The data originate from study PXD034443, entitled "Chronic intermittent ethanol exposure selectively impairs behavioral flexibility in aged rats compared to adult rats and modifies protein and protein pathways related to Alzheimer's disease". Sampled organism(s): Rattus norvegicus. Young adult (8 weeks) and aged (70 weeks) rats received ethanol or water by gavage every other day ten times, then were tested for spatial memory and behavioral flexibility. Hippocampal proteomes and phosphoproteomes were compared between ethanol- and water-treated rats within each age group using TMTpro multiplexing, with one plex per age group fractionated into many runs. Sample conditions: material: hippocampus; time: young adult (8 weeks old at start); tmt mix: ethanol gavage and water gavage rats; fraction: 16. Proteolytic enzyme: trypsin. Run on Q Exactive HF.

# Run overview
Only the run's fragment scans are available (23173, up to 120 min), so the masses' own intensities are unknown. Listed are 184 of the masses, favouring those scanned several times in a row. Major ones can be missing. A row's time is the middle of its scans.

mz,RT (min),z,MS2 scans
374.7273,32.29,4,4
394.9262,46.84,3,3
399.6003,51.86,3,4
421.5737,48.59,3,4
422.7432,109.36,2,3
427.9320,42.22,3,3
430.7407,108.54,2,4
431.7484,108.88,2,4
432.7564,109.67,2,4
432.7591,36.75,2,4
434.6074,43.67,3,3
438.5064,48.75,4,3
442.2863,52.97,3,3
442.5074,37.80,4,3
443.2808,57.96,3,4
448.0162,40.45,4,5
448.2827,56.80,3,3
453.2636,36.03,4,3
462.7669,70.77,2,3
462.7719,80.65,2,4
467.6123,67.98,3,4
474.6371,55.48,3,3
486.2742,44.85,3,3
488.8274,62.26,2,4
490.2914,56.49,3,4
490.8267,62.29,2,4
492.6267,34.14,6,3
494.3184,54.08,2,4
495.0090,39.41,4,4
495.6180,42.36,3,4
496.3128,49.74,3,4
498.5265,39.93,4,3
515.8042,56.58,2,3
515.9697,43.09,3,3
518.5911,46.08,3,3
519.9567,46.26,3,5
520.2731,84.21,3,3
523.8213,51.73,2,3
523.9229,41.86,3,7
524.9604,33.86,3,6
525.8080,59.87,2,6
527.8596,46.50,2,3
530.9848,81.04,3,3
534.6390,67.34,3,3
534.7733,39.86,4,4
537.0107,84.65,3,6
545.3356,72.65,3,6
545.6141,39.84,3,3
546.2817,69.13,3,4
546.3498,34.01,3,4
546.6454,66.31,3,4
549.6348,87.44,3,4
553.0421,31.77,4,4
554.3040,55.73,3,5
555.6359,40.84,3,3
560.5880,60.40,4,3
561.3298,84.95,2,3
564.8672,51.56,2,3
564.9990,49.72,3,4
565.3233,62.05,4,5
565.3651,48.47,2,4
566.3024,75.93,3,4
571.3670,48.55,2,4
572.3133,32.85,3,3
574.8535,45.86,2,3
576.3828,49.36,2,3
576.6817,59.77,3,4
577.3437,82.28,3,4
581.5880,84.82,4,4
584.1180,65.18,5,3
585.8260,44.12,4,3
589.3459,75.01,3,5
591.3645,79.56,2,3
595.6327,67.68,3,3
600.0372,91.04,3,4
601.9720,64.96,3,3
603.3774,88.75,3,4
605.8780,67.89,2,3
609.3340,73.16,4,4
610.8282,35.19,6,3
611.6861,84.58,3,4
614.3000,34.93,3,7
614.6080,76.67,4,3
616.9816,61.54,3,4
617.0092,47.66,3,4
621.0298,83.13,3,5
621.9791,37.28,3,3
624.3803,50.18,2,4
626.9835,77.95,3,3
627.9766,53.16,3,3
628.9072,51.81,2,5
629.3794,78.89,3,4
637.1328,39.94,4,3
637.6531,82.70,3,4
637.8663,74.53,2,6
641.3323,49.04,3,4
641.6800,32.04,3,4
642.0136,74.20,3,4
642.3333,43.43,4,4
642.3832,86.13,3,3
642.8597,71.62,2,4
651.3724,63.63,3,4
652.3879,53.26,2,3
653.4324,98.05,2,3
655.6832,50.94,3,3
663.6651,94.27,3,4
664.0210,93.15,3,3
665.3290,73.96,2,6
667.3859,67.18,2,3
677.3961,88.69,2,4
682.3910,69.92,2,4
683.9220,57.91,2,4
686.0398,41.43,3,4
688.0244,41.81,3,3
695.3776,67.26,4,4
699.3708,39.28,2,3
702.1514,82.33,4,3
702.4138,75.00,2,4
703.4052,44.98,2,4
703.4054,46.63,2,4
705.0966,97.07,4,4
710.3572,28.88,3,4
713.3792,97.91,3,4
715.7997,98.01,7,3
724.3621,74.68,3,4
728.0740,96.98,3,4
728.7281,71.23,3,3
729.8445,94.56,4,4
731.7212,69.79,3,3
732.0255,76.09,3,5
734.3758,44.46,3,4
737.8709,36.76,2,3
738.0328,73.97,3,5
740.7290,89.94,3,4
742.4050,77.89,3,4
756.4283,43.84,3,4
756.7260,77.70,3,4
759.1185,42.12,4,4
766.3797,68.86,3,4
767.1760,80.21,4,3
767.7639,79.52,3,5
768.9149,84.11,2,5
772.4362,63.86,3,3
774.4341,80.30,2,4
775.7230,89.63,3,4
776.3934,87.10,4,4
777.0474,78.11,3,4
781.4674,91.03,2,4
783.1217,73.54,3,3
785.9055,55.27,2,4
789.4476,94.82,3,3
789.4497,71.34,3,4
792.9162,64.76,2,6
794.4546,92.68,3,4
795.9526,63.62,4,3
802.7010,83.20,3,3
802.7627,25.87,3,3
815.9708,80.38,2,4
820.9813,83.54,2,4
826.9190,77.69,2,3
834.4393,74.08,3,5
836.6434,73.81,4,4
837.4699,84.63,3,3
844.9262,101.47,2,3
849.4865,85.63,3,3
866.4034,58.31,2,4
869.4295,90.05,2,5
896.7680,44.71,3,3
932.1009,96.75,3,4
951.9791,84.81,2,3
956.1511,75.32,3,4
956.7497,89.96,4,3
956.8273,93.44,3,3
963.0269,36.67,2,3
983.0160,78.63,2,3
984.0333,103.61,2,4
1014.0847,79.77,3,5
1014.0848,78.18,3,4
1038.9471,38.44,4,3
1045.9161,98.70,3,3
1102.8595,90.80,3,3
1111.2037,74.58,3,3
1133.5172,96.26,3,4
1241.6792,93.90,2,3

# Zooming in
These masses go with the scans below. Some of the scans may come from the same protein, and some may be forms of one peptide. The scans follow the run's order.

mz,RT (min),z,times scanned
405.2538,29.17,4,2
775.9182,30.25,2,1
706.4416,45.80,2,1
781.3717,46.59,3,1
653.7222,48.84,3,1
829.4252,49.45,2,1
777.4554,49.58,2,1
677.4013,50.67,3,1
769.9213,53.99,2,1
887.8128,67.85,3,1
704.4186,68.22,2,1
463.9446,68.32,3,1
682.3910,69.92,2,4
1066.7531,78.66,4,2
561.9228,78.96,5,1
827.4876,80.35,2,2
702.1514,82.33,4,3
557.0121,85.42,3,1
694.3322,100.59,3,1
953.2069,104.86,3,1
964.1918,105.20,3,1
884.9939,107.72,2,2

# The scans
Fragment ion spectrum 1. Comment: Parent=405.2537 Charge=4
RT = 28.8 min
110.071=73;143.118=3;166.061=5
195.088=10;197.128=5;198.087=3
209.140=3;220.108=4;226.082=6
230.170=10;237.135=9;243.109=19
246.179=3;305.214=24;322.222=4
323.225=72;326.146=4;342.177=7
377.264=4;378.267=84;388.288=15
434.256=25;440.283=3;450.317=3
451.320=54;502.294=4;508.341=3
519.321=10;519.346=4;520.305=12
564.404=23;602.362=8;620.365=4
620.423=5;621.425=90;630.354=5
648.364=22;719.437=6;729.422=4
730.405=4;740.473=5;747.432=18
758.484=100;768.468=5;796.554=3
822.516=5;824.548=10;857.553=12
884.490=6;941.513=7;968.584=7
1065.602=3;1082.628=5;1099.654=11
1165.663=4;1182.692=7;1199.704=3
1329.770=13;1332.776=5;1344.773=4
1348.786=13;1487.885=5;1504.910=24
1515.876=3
Assignment: (+304.21)-ITNQVHGLK(+304.21)
Confidence: 99%
Lower-ranked matches: none close
Annotated peaks:
- imm. H, 110.071
- internal HG, 195.088
- internal VH-CO, 209.140
- internal VH, 237.135
- internal NQ, 243.109
- intact tag, 305.214
- internal NQV, 342.177
- y1, 451.320
- b2, 519.346
- y2, 564.404
- y3, 621.425
- y4-H2O, 740.473
- y4, 758.484
- y5, 857.553
- y6-NH3, 968.584
- y7-NH3, 1082.628
- y7, 1099.654
- y8-H2O, 1182.692

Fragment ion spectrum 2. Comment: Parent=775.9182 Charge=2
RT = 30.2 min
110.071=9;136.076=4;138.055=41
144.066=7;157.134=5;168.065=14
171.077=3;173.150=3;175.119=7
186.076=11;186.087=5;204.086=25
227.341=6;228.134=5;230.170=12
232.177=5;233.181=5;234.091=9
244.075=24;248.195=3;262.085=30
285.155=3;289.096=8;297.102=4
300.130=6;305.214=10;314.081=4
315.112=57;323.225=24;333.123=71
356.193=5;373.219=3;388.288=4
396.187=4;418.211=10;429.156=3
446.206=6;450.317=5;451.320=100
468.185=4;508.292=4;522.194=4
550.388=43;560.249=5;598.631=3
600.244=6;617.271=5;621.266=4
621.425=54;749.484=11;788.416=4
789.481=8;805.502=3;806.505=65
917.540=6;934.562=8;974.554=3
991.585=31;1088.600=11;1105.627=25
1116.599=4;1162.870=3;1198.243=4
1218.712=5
Assignment: C(+57.02)TAINGQGQAVK(+304.21)
Confidence: 99%
Lower-ranked matches: none close
Annotated peaks:
- internal GQ, 186.087
- internal IN, 228.134
- a2, 234.091
- b2-H2O, 244.075
- b2, 262.085
- internal ING, 285.155
- internal NGQ, 300.130
- intact tag, 305.214
- b3-H2O, 315.112
- b3, 333.123
- internal AING, 356.193
- a4, 418.211
- b4, 446.206
- y1, 451.320
- y2, 550.388
- b5, 560.249
- b6-NH3, 600.244
- b6, 617.271
- y3, 621.425
- y4, 749.484
- y5-NH3, 789.481
- y5, 806.505
- y6-NH3, 917.540
- y6, 934.562
- y7-NH3, 974.554
- y7, 991.585
- y8-NH3, 1088.600
- y8, 1105.627
- y9, 1218.712

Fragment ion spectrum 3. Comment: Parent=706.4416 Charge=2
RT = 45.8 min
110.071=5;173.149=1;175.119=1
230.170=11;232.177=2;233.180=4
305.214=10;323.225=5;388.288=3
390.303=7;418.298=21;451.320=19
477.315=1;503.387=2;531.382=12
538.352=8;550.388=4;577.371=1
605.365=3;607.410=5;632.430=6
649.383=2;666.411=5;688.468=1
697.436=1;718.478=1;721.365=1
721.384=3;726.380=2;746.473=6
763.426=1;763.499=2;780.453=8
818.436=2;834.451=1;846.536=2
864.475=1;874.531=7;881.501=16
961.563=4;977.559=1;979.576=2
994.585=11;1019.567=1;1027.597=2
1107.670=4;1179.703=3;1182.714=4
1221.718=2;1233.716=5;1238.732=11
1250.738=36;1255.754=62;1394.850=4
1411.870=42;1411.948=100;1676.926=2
Assignment: (+304.21)-LITNQSK(+304.21)
Confidence: 99%
Lower-ranked matches: none close
Annotated peaks:
- intact tag, 305.214
- a1, 390.303
- b1, 418.298
- y1, 451.320
- a2, 503.387
- b2, 531.382
- y2, 538.352
- b3, 632.430
- y3-NH3, 649.383
- y3, 666.411
- p-H2O 2+, 697.436
- a4, 718.478
- b4, 746.473
- y4-NH3, 763.426
- y4, 780.453
- a5, 846.536
- y5-NH3, 864.475
- b5, 874.531
- y5, 881.501
- b6, 961.563
- y6-NH3, 977.559
- y6, 994.585
- p, 1411.870

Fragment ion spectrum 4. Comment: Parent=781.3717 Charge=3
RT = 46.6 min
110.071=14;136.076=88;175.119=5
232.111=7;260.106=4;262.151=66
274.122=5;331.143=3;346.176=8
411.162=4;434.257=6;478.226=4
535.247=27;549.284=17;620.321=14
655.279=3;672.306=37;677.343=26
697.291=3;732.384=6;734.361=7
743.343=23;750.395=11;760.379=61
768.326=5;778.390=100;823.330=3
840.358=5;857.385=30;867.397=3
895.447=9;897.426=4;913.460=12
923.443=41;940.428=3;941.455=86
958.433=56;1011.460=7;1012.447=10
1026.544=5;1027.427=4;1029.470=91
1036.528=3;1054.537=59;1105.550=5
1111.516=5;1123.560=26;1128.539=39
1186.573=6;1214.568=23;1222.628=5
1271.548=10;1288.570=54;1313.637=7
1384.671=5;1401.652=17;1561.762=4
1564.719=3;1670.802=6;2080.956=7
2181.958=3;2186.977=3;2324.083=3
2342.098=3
Assignment: (+304.21)-EDAGTYLC(+57.02)VATNAHGTDSR
Confidence: 99%
Lower-ranked matches: none close
Annotated peaks:
- imm. H, 110.071
- imm. Y, 136.076
- y1, 175.119
- internal C(+57.02)V-CO, 232.111
- internal C(+57.02)V, 260.106
- y2, 262.151
- internal LC(+57.02), 274.122
- internal C(+57.02)VA, 331.143
- internal HGTD, 411.162
- b1, 434.257
- y4, 478.226
- y5, 535.247
- b2, 549.284
- b3, 620.321
- y6-NH3, 655.279
- y6, 672.306
- b4, 677.343
- y7, 743.343
- a5, 750.395
- b5-H2O, 760.379
- b5, 778.390
- y8-NH3, 840.358
- y8, 857.385
- a6, 913.460
- b6-H2O, 923.443
- y9-H2O, 940.428
- b6, 941.455
- y9, 958.433
- y10-H2O, 1011.460
- y10-NH3, 1012.447
- a7, 1026.544
- y10, 1029.470
- b7-H2O, 1036.528
- b7, 1054.537
- y11-NH3, 1111.516
- y11, 1128.539
- a8, 1186.573
- b8, 1214.568
- y12-NH3, 1271.548
- y12, 1288.570
- b9, 1313.637
- b10, 1384.671
- y13, 1401.652
- y14, 1564.719
- b13, 1670.802
- b17, 2080.956
- p, 2342.098

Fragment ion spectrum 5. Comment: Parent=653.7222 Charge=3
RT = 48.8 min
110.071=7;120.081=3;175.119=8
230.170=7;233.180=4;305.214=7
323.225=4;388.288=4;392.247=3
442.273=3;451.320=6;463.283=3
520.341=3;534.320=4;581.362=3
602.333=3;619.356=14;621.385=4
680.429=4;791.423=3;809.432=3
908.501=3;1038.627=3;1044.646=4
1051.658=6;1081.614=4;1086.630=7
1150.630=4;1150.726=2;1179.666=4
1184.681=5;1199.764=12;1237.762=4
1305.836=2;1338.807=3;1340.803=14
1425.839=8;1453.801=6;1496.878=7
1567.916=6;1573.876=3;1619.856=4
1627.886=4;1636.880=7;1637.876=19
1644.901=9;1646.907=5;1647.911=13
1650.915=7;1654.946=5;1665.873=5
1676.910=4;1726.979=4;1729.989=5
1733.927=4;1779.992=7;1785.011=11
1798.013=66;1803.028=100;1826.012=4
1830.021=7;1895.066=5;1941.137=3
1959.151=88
Assignment: (+304.21)-SAASTSVK(+304.21)PIFSR
Confidence: 99%
Lower-ranked matches: none close
Annotated peaks:
- imm. F, 120.081
- y1, 175.119
- intact tag, 305.214
- b1, 392.247
- b2, 463.283
- b3, 534.320
- y5-NH3, 602.333
- y5, 619.356
- b6-H2O, 791.423
- b6, 809.432
- b7, 908.501
- y6, 1051.658
- y7, 1150.726
- y8, 1237.762
- y9, 1338.807
- b8, 1340.803
- y10, 1425.839
- y11, 1496.878
- y12, 1567.916
- p, 1959.151

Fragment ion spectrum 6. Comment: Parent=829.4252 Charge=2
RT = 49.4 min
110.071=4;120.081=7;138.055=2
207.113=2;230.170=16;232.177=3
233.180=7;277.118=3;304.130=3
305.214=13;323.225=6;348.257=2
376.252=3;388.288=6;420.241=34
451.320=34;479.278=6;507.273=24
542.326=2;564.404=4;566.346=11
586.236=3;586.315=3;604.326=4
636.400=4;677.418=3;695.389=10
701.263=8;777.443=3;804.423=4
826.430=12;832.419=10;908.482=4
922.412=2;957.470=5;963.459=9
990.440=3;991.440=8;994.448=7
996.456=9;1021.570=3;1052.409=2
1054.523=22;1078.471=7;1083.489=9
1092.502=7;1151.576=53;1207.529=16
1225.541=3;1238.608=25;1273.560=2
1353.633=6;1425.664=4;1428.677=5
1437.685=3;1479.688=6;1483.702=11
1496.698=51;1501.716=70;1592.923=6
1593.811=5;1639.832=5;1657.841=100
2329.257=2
Assignment: (+304.21)-DSPPMMEDK(+304.21)
Confidence: 99%
Lower-ranked matches: none close
Annotated peaks:
- intact tag, 305.214
- b1, 420.241
- y1, 451.320
- a2, 479.278
- b2, 507.273
- y2, 566.346
- internal PPMME, 586.236
- b3-H2O, 586.315
- b3, 604.326
- y3, 695.389
- internal PPMMED, 701.263
- a5, 804.423
- y4, 826.430
- b5, 832.419
- y5, 957.470
- b6, 963.459
- y6, 1054.523
- b7, 1092.502
- y7, 1151.576
- b8, 1207.529
- y8, 1238.608
- p, 1657.841

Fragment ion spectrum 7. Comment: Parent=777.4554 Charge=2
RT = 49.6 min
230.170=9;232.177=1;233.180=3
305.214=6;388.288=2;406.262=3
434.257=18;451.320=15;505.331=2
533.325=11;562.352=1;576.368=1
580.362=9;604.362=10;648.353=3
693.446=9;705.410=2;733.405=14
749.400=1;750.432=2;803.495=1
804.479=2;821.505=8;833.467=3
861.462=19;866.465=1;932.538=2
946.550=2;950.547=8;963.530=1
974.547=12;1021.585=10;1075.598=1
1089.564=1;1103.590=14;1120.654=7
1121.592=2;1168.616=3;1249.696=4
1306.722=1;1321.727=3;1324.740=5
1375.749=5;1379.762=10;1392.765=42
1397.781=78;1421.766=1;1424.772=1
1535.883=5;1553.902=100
Assignment: (+304.21)-EVAEQLEK(+304.21)
Confidence: 99%
Lower-ranked matches: none close
Annotated peaks:
- intact tag, 305.214
- a1, 406.262
- b1, 434.257
- y1, 451.320
- a2, 505.331
- b2, 533.325
- y2-H2O, 562.352
- a3, 576.368
- y2, 580.362
- b3, 604.362
- y3, 693.446
- a4, 705.410
- b4, 733.405
- y4-H2O, 803.495
- y4-NH3, 804.479
- y4, 821.505
- a5, 833.467
- b5, 861.462
- y5-H2O, 932.538
- a6, 946.550
- y5, 950.547
- b6, 974.547
- y6, 1021.585
- a7, 1075.598
- b7, 1103.590
- y7, 1120.654
- p, 1553.902

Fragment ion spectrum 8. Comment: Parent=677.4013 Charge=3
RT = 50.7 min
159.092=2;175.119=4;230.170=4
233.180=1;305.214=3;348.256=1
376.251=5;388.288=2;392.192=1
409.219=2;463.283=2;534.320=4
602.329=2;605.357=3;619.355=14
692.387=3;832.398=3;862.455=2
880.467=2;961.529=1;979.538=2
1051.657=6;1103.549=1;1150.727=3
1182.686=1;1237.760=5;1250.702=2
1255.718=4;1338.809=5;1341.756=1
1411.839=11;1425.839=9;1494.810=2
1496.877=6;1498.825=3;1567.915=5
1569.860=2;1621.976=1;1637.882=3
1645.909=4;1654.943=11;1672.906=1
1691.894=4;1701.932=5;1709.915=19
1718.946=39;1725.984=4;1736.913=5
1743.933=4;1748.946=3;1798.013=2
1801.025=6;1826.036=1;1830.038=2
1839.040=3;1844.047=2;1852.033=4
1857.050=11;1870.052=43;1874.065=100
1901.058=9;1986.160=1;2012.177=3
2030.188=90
Relative to scan 5, this peptide measures about 71.04 Da heavier. Recurring here: that scan's y5, y6, y7, y8, y9, y10, y11 and y12. Shifted by that mass: scan 5's b1 to 463.283 (b2 here), b2 to 534.320 (b3 here), b3 to 605.357 (b4 here), b6 to 880.467 (b7 here), b7 to 979.538 (b8 here).
Assignment: (+304.21)-ASAASTSVK(+304.21)PIFSR
Confidence: 99%
Lower-ranked matches: none close
Annotated peaks:
- y1, 175.119
- intact tag, 305.214
- a1, 348.256
- b1, 376.251
- y3-NH3, 392.192
- y3, 409.219
- b2, 463.283
- b3, 534.320
- y5-NH3, 602.329
- b4, 605.357
- y5, 619.355
- b5, 692.387
- b7-H2O, 862.455
- b7, 880.467
- b8-H2O, 961.529
- b8, 979.538
- y6, 1051.657
- y7, 1150.727
- y8, 1237.760
- y9, 1338.809
- b9, 1411.839
- y10, 1425.839
- y11, 1496.877
- y12, 1567.915
- b11, 1621.976
- y13, 1654.943
- b13-NH3, 1839.040
- p, 2030.188

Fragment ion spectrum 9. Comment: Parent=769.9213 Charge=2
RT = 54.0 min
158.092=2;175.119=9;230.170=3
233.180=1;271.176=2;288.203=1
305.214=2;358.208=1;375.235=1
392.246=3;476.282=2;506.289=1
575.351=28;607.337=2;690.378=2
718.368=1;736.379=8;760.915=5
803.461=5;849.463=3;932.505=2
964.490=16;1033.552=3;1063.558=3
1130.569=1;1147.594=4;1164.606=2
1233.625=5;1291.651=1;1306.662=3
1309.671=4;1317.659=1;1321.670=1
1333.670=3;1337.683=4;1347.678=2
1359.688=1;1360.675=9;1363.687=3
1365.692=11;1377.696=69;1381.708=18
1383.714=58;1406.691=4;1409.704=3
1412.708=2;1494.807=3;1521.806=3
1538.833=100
Assignment: (+304.21)-SNTEIDVTSLR
Confidence: 99%
Lower-ranked matches: none close
Annotated peaks:
- y1-NH3, 158.092
- y1, 175.119
- y2-NH3, 271.176
- y2, 288.203
- intact tag, 305.214
- y3-NH3, 358.208
- y3, 375.235
- b1, 392.246
- y4, 476.282
- b2, 506.289
- y5, 575.351
- b3, 607.337
- y6, 690.378
- b4-H2O, 718.368
- b4, 736.379
- p-H2O 2+, 760.915
- y7, 803.461
- b5, 849.463
- y8, 932.505
- b6, 964.490
- y9, 1033.552
- b7, 1063.558
- y10-NH3, 1130.569
- y10, 1147.594
- b8, 1164.606
- b9-H2O, 1233.625
- p, 1538.833

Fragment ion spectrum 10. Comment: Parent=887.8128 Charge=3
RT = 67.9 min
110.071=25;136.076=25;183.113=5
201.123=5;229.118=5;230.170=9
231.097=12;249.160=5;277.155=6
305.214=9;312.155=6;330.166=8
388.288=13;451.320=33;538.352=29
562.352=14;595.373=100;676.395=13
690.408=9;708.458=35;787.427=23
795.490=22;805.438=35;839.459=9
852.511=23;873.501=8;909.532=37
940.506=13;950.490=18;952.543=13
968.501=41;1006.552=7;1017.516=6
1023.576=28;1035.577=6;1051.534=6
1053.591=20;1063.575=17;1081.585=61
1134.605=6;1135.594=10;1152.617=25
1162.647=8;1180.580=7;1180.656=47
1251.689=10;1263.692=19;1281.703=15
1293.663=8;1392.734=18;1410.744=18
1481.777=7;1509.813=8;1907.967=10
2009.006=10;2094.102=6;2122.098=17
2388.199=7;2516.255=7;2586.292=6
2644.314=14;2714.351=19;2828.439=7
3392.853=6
Assignment: EK(+304.21)GADYLVTEVENGGSLGSK(+304.21)
Confidence: 99%
Lower-ranked matches: none close
Annotated peaks:
- imm. Y, 136.076
- internal VT-H2O, 183.113
- internal VT, 201.123
- internal EV, 229.118
- internal TE, 231.097
- internal YL-CO, 249.160
- internal YL, 277.155
- intact tag, 305.214
- internal VTE-H2O, 312.155
- internal VTE, 330.166
- y1, 451.320
- y2, 538.352
- b2, 562.352
- y3, 595.373
- internal K(+304.21)GAD, 676.395
- b4, 690.408
- y4, 708.458
- b5-H2O, 787.427
- y5, 795.490
- b5, 805.438
- y6, 852.511
- y7, 909.532
- a6, 940.506
- b6-H2O, 950.490
- b6, 968.501
- y8-NH3, 1006.552
- y8, 1023.576
- a7, 1053.591
- b7-H2O, 1063.575
- b7, 1081.585
- y9-H2O, 1134.605
- y9-NH3, 1135.594
- y9, 1152.617
- b8-H2O, 1162.647
- b8, 1180.656
- y10, 1251.689
- b9-H2O, 1263.692
- b9, 1281.703
- b10-H2O, 1392.734
- b10, 1410.744
- y12, 1481.777
- b11, 1509.813

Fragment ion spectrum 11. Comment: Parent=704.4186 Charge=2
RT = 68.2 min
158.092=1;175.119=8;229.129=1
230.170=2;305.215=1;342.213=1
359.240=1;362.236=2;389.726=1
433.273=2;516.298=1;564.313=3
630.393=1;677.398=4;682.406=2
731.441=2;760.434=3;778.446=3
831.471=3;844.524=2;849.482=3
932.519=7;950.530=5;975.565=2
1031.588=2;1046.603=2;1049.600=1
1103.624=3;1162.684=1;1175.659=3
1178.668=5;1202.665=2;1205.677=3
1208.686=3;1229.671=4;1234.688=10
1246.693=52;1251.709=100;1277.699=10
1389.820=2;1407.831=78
Assignment: (+304.21)-GAMLTATVLAR
Confidence: 99%
Lower-ranked matches: none close
Annotated peaks:
- y1-NH3, 158.092
- y1, 175.119
- y2-NH3, 229.129
- intact tag, 305.215
- y3-NH3, 342.213
- y3, 359.240
- b1, 362.236
- b2, 433.273
- b3, 564.313
- y6, 630.393
- b4, 677.398
- y7, 731.441
- b5-H2O, 760.434
- b5, 778.446
- b6-H2O, 831.471
- y8, 844.524
- b6, 849.482
- b7-H2O, 932.519
- b7, 950.530
- y9, 975.565
- b8-H2O, 1031.588
- y10, 1046.603
- b8, 1049.600
- b9, 1162.684
- p, 1407.831

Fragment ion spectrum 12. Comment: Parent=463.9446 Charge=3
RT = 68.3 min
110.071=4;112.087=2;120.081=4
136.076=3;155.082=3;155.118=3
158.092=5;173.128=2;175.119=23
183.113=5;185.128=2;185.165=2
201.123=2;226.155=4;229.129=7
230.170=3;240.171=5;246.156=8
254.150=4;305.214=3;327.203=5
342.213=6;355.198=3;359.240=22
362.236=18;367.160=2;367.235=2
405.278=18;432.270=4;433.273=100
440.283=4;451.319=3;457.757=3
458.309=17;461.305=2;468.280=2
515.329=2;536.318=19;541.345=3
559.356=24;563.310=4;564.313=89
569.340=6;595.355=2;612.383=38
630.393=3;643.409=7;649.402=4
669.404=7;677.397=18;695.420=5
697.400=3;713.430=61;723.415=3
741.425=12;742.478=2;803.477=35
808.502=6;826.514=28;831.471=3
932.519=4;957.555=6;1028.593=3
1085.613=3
Assignment: (+304.21)-GAMLT(-18.01)ATVLAR
Confidence: 40%
Lower-ranked matches: (+304.21)-GAMLTAT(-18.01)VLAR (25%); something else (35%)
Annotated peaks (first sequence):
- imm. R-NH3, 112.087
- internal T(-18.01)A, 155.082
- y1-NH3, 158.092
- internal TV-CO, 173.128
- y1, 175.119
- internal TV-H2O, 183.113
- internal LA, 185.128
- internal TV, 201.123
- y2-NH3, 229.129
- y2, 246.156
- intact tag, 305.214
- y3-NH3, 342.213
- internal T(-18.01)ATV, 355.198
- y3, 359.240
- b1, 362.236
- a2, 405.278
- b2, 433.273
- y4, 458.309
- a3, 536.318
- y5-H2O, 541.345
- y5, 559.356
- b3, 564.313
- y6-H2O, 612.383
- y6, 630.393
- a4, 649.402
- b4, 677.397
- y7-H2O, 695.420
- y7, 713.430
- a6, 803.477
- y8-H2O, 808.502
- y8, 826.514
- b6, 831.471
- b7, 932.519
- y9, 957.555
- y10, 1028.593

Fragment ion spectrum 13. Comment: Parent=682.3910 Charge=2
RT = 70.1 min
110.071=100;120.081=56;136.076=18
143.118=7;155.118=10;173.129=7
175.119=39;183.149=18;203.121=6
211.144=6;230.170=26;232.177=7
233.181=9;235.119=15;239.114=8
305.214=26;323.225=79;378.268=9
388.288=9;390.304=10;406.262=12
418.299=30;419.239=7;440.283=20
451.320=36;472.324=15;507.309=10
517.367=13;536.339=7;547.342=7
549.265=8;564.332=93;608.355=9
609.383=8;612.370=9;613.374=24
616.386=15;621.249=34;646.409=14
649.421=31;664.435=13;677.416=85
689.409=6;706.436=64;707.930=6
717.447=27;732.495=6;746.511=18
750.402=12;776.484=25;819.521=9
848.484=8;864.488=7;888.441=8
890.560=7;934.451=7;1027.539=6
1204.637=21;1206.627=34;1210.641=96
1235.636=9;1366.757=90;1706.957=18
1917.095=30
Assignment: unknown

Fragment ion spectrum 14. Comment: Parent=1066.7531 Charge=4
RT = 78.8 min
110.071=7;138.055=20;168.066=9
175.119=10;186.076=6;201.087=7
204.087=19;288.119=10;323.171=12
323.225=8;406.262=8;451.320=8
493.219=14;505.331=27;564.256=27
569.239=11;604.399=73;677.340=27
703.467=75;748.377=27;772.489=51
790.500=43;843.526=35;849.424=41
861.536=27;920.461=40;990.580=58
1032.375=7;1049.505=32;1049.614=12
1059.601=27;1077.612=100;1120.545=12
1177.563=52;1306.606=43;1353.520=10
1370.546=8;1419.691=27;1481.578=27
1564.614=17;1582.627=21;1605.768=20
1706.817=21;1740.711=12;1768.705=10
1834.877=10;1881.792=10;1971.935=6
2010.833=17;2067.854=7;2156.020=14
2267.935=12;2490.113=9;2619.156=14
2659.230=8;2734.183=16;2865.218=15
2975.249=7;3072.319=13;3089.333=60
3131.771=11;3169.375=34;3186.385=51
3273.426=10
Assignment: (+304.21)-TVVVSAESPPQMDESSC(+57.02)PSHQTWLEGAEATALAC(+57.02)SAR
Confidence: 99%
Lower-ranked matches: none close
Annotated peaks:
- imm. H, 110.071
- y1, 175.119
- internal AE, 201.087
- internal SAE, 288.119
- internal PPQ, 323.171
- b1, 406.262
- y4, 493.219
- b2, 505.331
- y5, 564.256
- internal PPQMD, 569.239
- b3, 604.399
- y6, 677.340
- b4, 703.467
- y7, 748.377
- b5-H2O, 772.489
- b5, 790.500
- b6-H2O, 843.526
- y8, 849.424
- b6, 861.536
- y9, 920.461
- b7, 990.580
- y10, 1049.505
- a8, 1049.614
- b8-H2O, 1059.601
- b8, 1077.612
- y11, 1120.545
- y12, 1177.563
- y13, 1306.606
- y14, 1419.691
- y15, 1605.768
- y16, 1706.817
- y17, 1834.877
- y18, 1971.935
- y20, 2156.020
- y23, 2490.113
- y24, 2619.156
- b22, 2659.230
- y25, 2734.183
- y26, 2865.218
- y27-H2O, 2975.249
- y28-H2O, 3072.319
- y29-H2O, 3169.375

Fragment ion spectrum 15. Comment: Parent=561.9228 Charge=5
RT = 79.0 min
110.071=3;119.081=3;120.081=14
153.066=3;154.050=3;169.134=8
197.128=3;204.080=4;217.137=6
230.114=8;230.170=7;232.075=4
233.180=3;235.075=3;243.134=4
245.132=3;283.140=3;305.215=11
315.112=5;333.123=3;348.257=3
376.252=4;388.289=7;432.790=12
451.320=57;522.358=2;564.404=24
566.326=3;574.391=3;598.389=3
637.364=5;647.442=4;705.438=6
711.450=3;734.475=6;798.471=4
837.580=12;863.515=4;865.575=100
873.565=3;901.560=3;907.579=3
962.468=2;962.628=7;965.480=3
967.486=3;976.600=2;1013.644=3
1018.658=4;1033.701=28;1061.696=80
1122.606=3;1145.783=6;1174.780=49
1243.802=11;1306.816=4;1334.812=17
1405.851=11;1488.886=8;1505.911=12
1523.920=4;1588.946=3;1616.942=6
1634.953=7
Assignment: (+304.21)-AGK(+304.21)PVIC(+57.02)ATQMLESM(+15.99)IK(+304.21)
Confidence: 98%
Lower-ranked matches: none close
Annotated peaks:
- internal PV-CO, 169.134
- internal PV, 197.128
- internal C(+57.02)A-CO, 204.080
- internal ML-CO, 217.137
- internal TQ, 230.114
- internal C(+57.02)A, 232.075
- internal SM(+15.99), 235.075
- internal LE, 243.134
- internal ML, 245.132
- intact tag, 305.215
- internal C(+57.02)AT-H2O, 315.112
- internal C(+57.02)AT, 333.123
- a1, 348.257
- b1, 376.252
- y1, 451.320
- y2, 564.404
- y3-CH4SO, 647.442
- y4-CH4SO, 734.475
- y4, 798.471
- a3, 837.580
- y5-CH4SO, 863.515
- b3, 865.575
- b4, 962.628
- y6-CH4SO, 976.600
- a5, 1033.701
- b5, 1061.696
- b6, 1174.780
- a7, 1306.816
- b7, 1334.812
- b8, 1405.851
- b9-H2O, 1488.886
- b10-H2O, 1616.942
- b10, 1634.953

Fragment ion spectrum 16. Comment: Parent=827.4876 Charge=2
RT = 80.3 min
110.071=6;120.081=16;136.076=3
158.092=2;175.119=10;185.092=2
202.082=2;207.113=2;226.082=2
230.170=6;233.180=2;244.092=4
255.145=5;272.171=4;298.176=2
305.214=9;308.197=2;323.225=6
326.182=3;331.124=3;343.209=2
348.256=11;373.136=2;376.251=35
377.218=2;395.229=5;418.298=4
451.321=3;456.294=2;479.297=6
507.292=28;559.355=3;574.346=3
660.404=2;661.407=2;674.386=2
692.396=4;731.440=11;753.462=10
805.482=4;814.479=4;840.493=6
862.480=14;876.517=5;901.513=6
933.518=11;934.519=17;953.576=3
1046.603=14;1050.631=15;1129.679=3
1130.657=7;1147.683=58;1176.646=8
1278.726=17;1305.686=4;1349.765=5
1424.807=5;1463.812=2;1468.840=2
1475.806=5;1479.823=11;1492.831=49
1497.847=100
Assignment: (+304.21)-AMPPLSPSLIAPR
Confidence: 99%
Lower-ranked matches: none close
Annotated peaks:
- y1-NH3, 158.092
- y1, 175.119
- y2-NH3, 255.145
- y2, 272.171
- internal PLS, 298.176
- intact tag, 305.214
- internal PPL, 308.197
- y3-NH3, 326.182
- y3, 343.209
- a1, 348.256
- b1, 376.251
- internal PPLS, 395.229
- y4, 456.294
- a2, 479.297
- b2, 507.292
- y11 2+, 574.346
- y7, 753.462
- b5, 814.479
- y8, 840.493
- b6, 901.513
- y9, 953.576
- y10, 1050.631
- y11-H2O, 1129.679
- y11-NH3, 1130.657
- y11, 1147.683
- y12, 1278.726

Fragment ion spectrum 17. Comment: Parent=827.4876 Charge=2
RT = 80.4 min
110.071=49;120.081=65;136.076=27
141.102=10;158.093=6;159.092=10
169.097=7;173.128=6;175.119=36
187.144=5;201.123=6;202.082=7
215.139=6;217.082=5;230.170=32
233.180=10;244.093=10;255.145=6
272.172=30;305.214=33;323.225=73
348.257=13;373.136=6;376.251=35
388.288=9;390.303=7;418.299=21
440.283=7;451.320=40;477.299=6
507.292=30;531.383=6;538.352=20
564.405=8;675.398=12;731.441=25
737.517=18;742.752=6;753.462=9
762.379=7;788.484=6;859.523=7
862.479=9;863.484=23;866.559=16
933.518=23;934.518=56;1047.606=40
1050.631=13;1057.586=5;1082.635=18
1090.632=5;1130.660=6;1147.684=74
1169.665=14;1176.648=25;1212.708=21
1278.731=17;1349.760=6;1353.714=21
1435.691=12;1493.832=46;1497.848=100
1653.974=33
Same precursor as scan 16 and at about the same time. The peaks in common include that scan's b1, b2, y1, y2, y7, y10, y11 and y12.
Assignment: (+304.21)-AMPPLSPSLIAPR
Confidence: 99%
Lower-ranked matches: none close
Annotated peaks:
- y1-NH3, 158.093
- y1, 175.119
- y2-NH3, 255.145
- y2, 272.172
- intact tag, 305.214
- a1, 348.257
- b1, 376.251
- b2, 507.292
- y7, 753.462
- y10, 1050.631
- y11-NH3, 1130.660
- y11, 1147.684
- y12, 1278.731
- p, 1653.974

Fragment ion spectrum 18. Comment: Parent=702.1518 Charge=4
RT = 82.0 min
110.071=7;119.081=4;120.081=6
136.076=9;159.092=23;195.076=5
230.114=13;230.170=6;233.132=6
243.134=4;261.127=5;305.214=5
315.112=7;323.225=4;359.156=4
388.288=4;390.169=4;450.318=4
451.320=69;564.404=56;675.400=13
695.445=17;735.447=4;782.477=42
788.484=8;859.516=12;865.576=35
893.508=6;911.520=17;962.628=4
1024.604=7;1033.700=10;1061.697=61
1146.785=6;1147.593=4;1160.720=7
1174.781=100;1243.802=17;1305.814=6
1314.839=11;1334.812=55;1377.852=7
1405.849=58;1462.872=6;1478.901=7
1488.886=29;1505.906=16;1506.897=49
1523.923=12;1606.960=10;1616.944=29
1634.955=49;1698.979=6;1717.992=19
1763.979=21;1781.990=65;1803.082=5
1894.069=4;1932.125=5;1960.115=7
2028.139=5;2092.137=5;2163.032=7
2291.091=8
The same neutral mass as scan 15, in a different charge state, but 3 min later. A modification may sit on another residue here, which would move the fragments between the two sites. Shared peaks include scan 15's b4, b5, b6, b7, b8, b10, y1 and y2.
Assignment: (+304.21)-AGK(+304.21)PVIC(+57.02)ATQM(+15.99)LESMIK(+304.21)
Confidence: 99%
Lower-ranked matches: none close
Annotated peaks:
- internal TQ, 230.114
- internal M(+15.99)L-CO, 233.132
- internal LE, 243.134
- internal M(+15.99)L, 261.127
- intact tag, 305.214
- internal M(+15.99)LE, 390.169
- y1, 451.320
- y2, 564.404
- y3, 695.445
- y4, 782.477
- b3, 865.576
- y5-H2O, 893.508
- y5, 911.520
- b4, 962.628
- y6, 1024.604
- a5, 1033.700
- b5, 1061.697
- a6, 1146.785
- b6, 1174.781
- b7, 1334.812
- a8, 1377.852
- b8, 1405.849
- a9, 1478.901
- b9-H2O, 1488.886
- b9, 1506.897
- a10, 1606.960
- b10-H2O, 1616.944
- b10, 1634.955
- b11-CH4SO, 1717.992
- b11-H2O, 1763.979
- b11, 1781.990
- b13-CH4SO, 1960.115

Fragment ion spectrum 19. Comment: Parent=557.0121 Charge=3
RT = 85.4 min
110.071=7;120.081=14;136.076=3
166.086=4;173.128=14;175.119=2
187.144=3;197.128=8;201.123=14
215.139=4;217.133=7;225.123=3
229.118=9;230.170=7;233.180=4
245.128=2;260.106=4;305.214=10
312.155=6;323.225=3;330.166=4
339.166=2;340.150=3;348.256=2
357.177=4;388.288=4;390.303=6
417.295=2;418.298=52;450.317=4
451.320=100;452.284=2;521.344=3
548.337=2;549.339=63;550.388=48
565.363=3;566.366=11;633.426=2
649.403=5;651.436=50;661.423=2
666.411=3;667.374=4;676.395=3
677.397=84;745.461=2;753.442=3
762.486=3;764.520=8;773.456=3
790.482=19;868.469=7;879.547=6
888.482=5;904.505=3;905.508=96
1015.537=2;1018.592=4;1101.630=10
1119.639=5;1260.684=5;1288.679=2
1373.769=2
Assignment: (+304.21)-LMQLDITVK(+304.21)
Confidence: 99%
Lower-ranked matches: none close
Annotated peaks:
- internal TV-CO, 173.128
- internal IT-CO, 187.144
- internal IT-H2O, 197.128
- internal TV, 201.123
- internal IT, 215.139
- internal LD, 229.118
- internal MQ, 260.106
- intact tag, 305.214
- internal DIT-H2O, 312.155
- internal DIT, 330.166
- internal QLD, 357.177
- a1, 390.303
- b1, 418.298
- y1, 451.320
- a2, 521.344
- b2, 549.339
- y2, 550.388
- y3-H2O, 633.426
- a3, 649.403
- y3, 651.436
- b3, 677.397
- a4, 762.486
- y4, 764.520
- b4-NH3, 773.456
- b4, 790.482
- y5, 879.547
- b5-NH3, 888.482
- b5, 905.508
- b6, 1018.592
- b7-H2O, 1101.630
- b7, 1119.639

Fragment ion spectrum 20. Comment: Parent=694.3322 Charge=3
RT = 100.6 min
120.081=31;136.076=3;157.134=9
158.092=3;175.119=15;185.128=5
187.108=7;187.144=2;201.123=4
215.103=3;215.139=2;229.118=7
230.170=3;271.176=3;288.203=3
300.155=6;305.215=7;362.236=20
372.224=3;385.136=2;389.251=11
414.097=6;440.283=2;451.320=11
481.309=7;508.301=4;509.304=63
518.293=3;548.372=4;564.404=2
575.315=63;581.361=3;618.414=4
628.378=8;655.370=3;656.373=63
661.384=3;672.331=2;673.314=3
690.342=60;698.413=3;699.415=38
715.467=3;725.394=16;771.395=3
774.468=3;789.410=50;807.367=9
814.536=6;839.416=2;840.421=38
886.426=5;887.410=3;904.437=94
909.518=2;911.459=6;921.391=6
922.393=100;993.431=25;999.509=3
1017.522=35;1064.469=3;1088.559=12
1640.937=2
Assignment: (+304.21)-GFFC(+47.98)DAALDVDGETLR
Confidence: 90%
Lower-ranked matches: none close
Annotated peaks:
- imm. F, 120.081
- internal AL-CO, 157.134
- y1-NH3, 158.092
- y1, 175.119
- internal AL, 185.128
- internal DV-CO, 187.108
- internal TL-CO, 187.144
- internal LD-CO, 201.123
- internal DV, 215.103
- internal TL, 215.139
- internal LD, 229.118
- y2-NH3, 271.176
- y2, 288.203
- internal ALD, 300.155
- intact tag, 305.215
- b1, 362.236
- y3-NH3, 372.224
- y3, 389.251
- internal FC(+47.98)D, 414.097
- a2, 481.309
- b2, 509.304
- y4, 518.293
- y5, 575.315
- a3, 628.378
- b3, 656.373
- y6-H2O, 672.331
- y6-NH3, 673.314
- y6, 690.342
- y7-H2O, 771.395
- y7, 789.410
- b4, 807.367
- y8-H2O, 886.426
- y8-NH3, 887.410
- y8, 904.437
- b5, 922.393
- b6, 993.431
- y9-H2O, 999.509
- y9, 1017.522
- b7, 1064.469
- y10, 1088.559

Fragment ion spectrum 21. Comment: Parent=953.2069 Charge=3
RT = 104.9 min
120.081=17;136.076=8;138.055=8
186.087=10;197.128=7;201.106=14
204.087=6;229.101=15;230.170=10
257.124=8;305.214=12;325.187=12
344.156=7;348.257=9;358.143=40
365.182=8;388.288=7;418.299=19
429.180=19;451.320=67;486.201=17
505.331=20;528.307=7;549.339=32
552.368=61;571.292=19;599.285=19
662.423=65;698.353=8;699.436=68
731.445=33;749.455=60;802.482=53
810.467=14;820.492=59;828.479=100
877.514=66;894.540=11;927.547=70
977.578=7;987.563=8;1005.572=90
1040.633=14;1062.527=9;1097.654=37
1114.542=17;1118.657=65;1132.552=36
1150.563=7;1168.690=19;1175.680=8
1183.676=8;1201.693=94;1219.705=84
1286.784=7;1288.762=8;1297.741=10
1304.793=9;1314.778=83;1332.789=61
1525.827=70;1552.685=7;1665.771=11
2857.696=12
Assignment: (+304.21)-LMISAGQLTLPMEAGLVEFTK(+304.21)
Confidence: 99%
Lower-ranked matches: none close
Annotated peaks:
- imm. F, 120.081
- internal GQ, 186.087
- internal PM-CO, 201.106
- internal PM, 229.101
- internal AGQ, 257.124
- intact tag, 305.214
- internal SAGQ, 344.156
- internal PME, 358.143
- b1, 418.299
- internal PMEA, 429.180
- y1, 451.320
- internal PMEAG, 486.201
- b2, 549.339
- y2, 552.368
- internal PMEAGL, 599.285
- b3, 662.423
- y3, 699.436
- b4-H2O, 731.445
- b4, 749.455
- b5-H2O, 802.482
- y4-H2O, 810.467
- b5, 820.492
- y4, 828.479
- b6, 877.514
- y5, 927.547
- a7, 977.578
- b7-H2O, 987.563
- b7, 1005.572
- y6, 1040.633
- y7, 1097.654
- b8, 1118.657
- y8, 1168.690
- b9-H2O, 1201.693
- b9, 1219.705
- y9, 1297.741
- a10, 1304.793
- b10-H2O, 1314.778
- b10, 1332.789
- y11, 1525.827

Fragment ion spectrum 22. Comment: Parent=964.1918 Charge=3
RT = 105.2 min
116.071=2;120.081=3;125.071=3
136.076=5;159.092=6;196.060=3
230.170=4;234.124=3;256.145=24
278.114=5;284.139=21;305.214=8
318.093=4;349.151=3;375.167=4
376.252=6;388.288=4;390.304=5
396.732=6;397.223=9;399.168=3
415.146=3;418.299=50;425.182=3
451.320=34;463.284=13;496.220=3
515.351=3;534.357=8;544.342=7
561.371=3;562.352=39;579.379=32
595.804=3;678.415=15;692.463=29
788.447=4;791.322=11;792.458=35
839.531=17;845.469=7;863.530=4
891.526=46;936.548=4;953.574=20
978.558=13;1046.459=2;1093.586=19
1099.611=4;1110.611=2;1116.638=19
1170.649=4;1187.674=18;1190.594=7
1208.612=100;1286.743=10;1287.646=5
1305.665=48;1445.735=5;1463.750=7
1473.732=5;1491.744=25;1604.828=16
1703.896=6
Assignment: (+304.21)-LPYNVSDDPWLVAYNFLQK(+304.21)
Confidence: 99%
Lower-ranked matches: none close
Annotated peaks:
- imm. F, 120.081
- imm. Y, 136.076
- imm. W, 159.092
- internal PW-CO, 256.145
- internal YN, 278.114
- internal PW, 284.139
- intact tag, 305.214
- internal SDD, 318.093
- internal AYN, 349.151
- internal PYN, 375.167
- a1, 390.304
- internal PWL, 397.223
- internal DPW, 399.168
- internal SDDP, 415.146
- b1, 418.299
- internal YNF, 425.182
- y1, 451.320
- internal AYNF, 496.220
- b2, 515.351
- y2-H2O, 561.371
- y2-NH3, 562.352
- y2, 579.379
- b3, 678.415
- y3, 692.463
- b4, 792.458
- y4, 839.531
- a5, 863.530
- b5, 891.526
- y5-NH3, 936.548
- y5, 953.574
- b6, 978.558
- b7, 1093.586
- y6-NH3, 1099.611
- y6, 1116.638
- y7-NH3, 1170.649
- y7, 1187.674
- b8-H2O, 1190.594
- b8, 1208.612
- y8, 1286.743
- b9-H2O, 1287.646
- b9, 1305.665
- a10, 1463.750
- b10-H2O, 1473.732
- b10, 1491.744
- b11, 1604.828
- b12, 1703.896

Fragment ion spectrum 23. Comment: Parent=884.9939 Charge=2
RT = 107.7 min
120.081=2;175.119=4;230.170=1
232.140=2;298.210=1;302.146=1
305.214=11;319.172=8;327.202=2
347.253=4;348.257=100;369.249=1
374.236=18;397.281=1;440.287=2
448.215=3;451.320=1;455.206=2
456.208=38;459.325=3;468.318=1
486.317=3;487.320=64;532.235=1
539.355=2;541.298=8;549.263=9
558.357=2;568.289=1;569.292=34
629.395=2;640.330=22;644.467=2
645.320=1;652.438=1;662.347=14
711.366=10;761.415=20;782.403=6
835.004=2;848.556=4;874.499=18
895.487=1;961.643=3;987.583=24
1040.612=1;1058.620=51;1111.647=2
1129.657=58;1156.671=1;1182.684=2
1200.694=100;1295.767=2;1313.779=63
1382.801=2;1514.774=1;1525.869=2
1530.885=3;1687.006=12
Assignment: (+304.21)-C(+47.98)LAAALIVLTESGR
Confidence: 90%
Lower-ranked matches: none close
Annotated peaks:
- y1, 175.119
- y2, 232.140
- internal ALI, 298.210
- y3-NH3, 302.146
- intact tag, 305.214
- y3, 319.172
- internal LAAA, 327.202
- internal AALI, 369.249
- internal ALIV, 397.281
- y4, 448.215
- b1, 456.208
- y5-NH3, 532.235
- a2, 541.298
- y5, 549.263
- b2, 569.292
- b3, 640.330
- y6-NH3, 645.320
- y6, 662.347
- b4, 711.366
- y7, 761.415
- b5, 782.403
- y8, 874.499
- b6, 895.487
- y9, 987.583
- y10-H2O, 1040.612
- y10, 1058.620
- y11-H2O, 1111.647
- y11, 1129.657
- y12-H2O, 1182.684
- y12, 1200.694
- y13-H2O, 1295.767
- y13, 1313.779

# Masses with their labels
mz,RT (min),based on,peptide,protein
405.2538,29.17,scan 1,(+304.21)-ITNQVHGLK(+304.21),Psmd7
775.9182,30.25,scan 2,C(+57.02)TAINGQGQAVK(+304.21),Icam5
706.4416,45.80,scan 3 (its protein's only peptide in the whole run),(+304.21)-LITNQSK(+304.21),Bltp3b (rests on one peptide)
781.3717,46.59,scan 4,(+304.21)-EDAGTYLC(+57.02)VATNAHGTDSR,Icam5
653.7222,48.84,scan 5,(+304.21)-SAASTSVK(+304.21)PIFSR,Ndufa6
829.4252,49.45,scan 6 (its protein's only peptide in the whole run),(+304.21)-DSPPMMEDK(+304.21),Prr3 (rests on one peptide)
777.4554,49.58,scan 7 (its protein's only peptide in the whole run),(+304.21)-EVAEQLEK(+304.21),Dolichol-phosphate mannosyltransferase subunit 1 (A6JXN6) (rests on one peptide)
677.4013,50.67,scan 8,(+304.21)-ASAASTSVK(+304.21)PIFSR,Ndufa6
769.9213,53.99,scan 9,(+304.21)-SNTEIDVTSLR,Ahcyl1
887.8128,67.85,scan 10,EK(+304.21)GADYLVTEVENGGSLGSK(+304.21),Pkm
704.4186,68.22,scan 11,(+304.21)-GAMLTATVLAR,Icam5
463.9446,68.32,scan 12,(+304.21)-GAMLT(-18.01)ATVLAR (only a guess),"Icam5, if the peptide is right"
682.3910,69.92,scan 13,no label,-
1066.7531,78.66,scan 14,(+304.21)-TVVVSAESPPQMDESSC(+57.02)PSHQTWLEGAEATALAC(+57.02)SAR,Icam5
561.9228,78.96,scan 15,(+304.21)-AGK(+304.21)PVIC(+57.02)ATQMLESM(+15.99)IK(+304.21),Pkm
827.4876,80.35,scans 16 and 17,(+304.21)-AMPPLSPSLIAPR,Icam5
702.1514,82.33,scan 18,(+304.21)-AGK(+304.21)PVIC(+57.02)ATQM(+15.99)LESMIK(+304.21),Pkm
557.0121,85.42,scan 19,(+304.21)-LMQLDITVK(+304.21),Ndufa6
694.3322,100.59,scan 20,(+304.21)-GFFC(+47.98)DAALDVDGETLR,Icam5
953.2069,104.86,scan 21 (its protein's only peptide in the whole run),(+304.21)-LMISAGQLTLPMEAGLVEFTK(+304.21),Lpcat2 (rests on one peptide)
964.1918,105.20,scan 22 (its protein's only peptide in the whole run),(+304.21)-LPYNVSDDPWLVAYNFLQK(+304.21),Plaa (rests on one peptide)
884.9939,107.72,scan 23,(+304.21)-C(+47.98)LAAALIVLTESGR,Pkm

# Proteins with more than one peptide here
- Scans 2, 4, 11, 14, 16, 17 and 20: 6 peptides of Intercellular adhesion molecule 5 (Icam5, D4A435). These scans cover residues 178-188, 225-237, 380-395, 470-481, 656-692 and 717-735 of its 917 residues. Scan 12 may belong here too.
- Scans 5, 8 and 19: 3 peptides of NADH dehydrogenase [ubiquinone] 1 alpha subcomplex subunit 6 (Ndufa6, D4A3V2). These scans cover residues 12-25 and 51-59 of its 130 residues.
- Scans 10, 15, 18 and 23: 3 peptides of Pyruvate kinase PKM (Pkm, P11980). These scans cover residues 187-206, 320-336 and 423-436 of its 531 residues.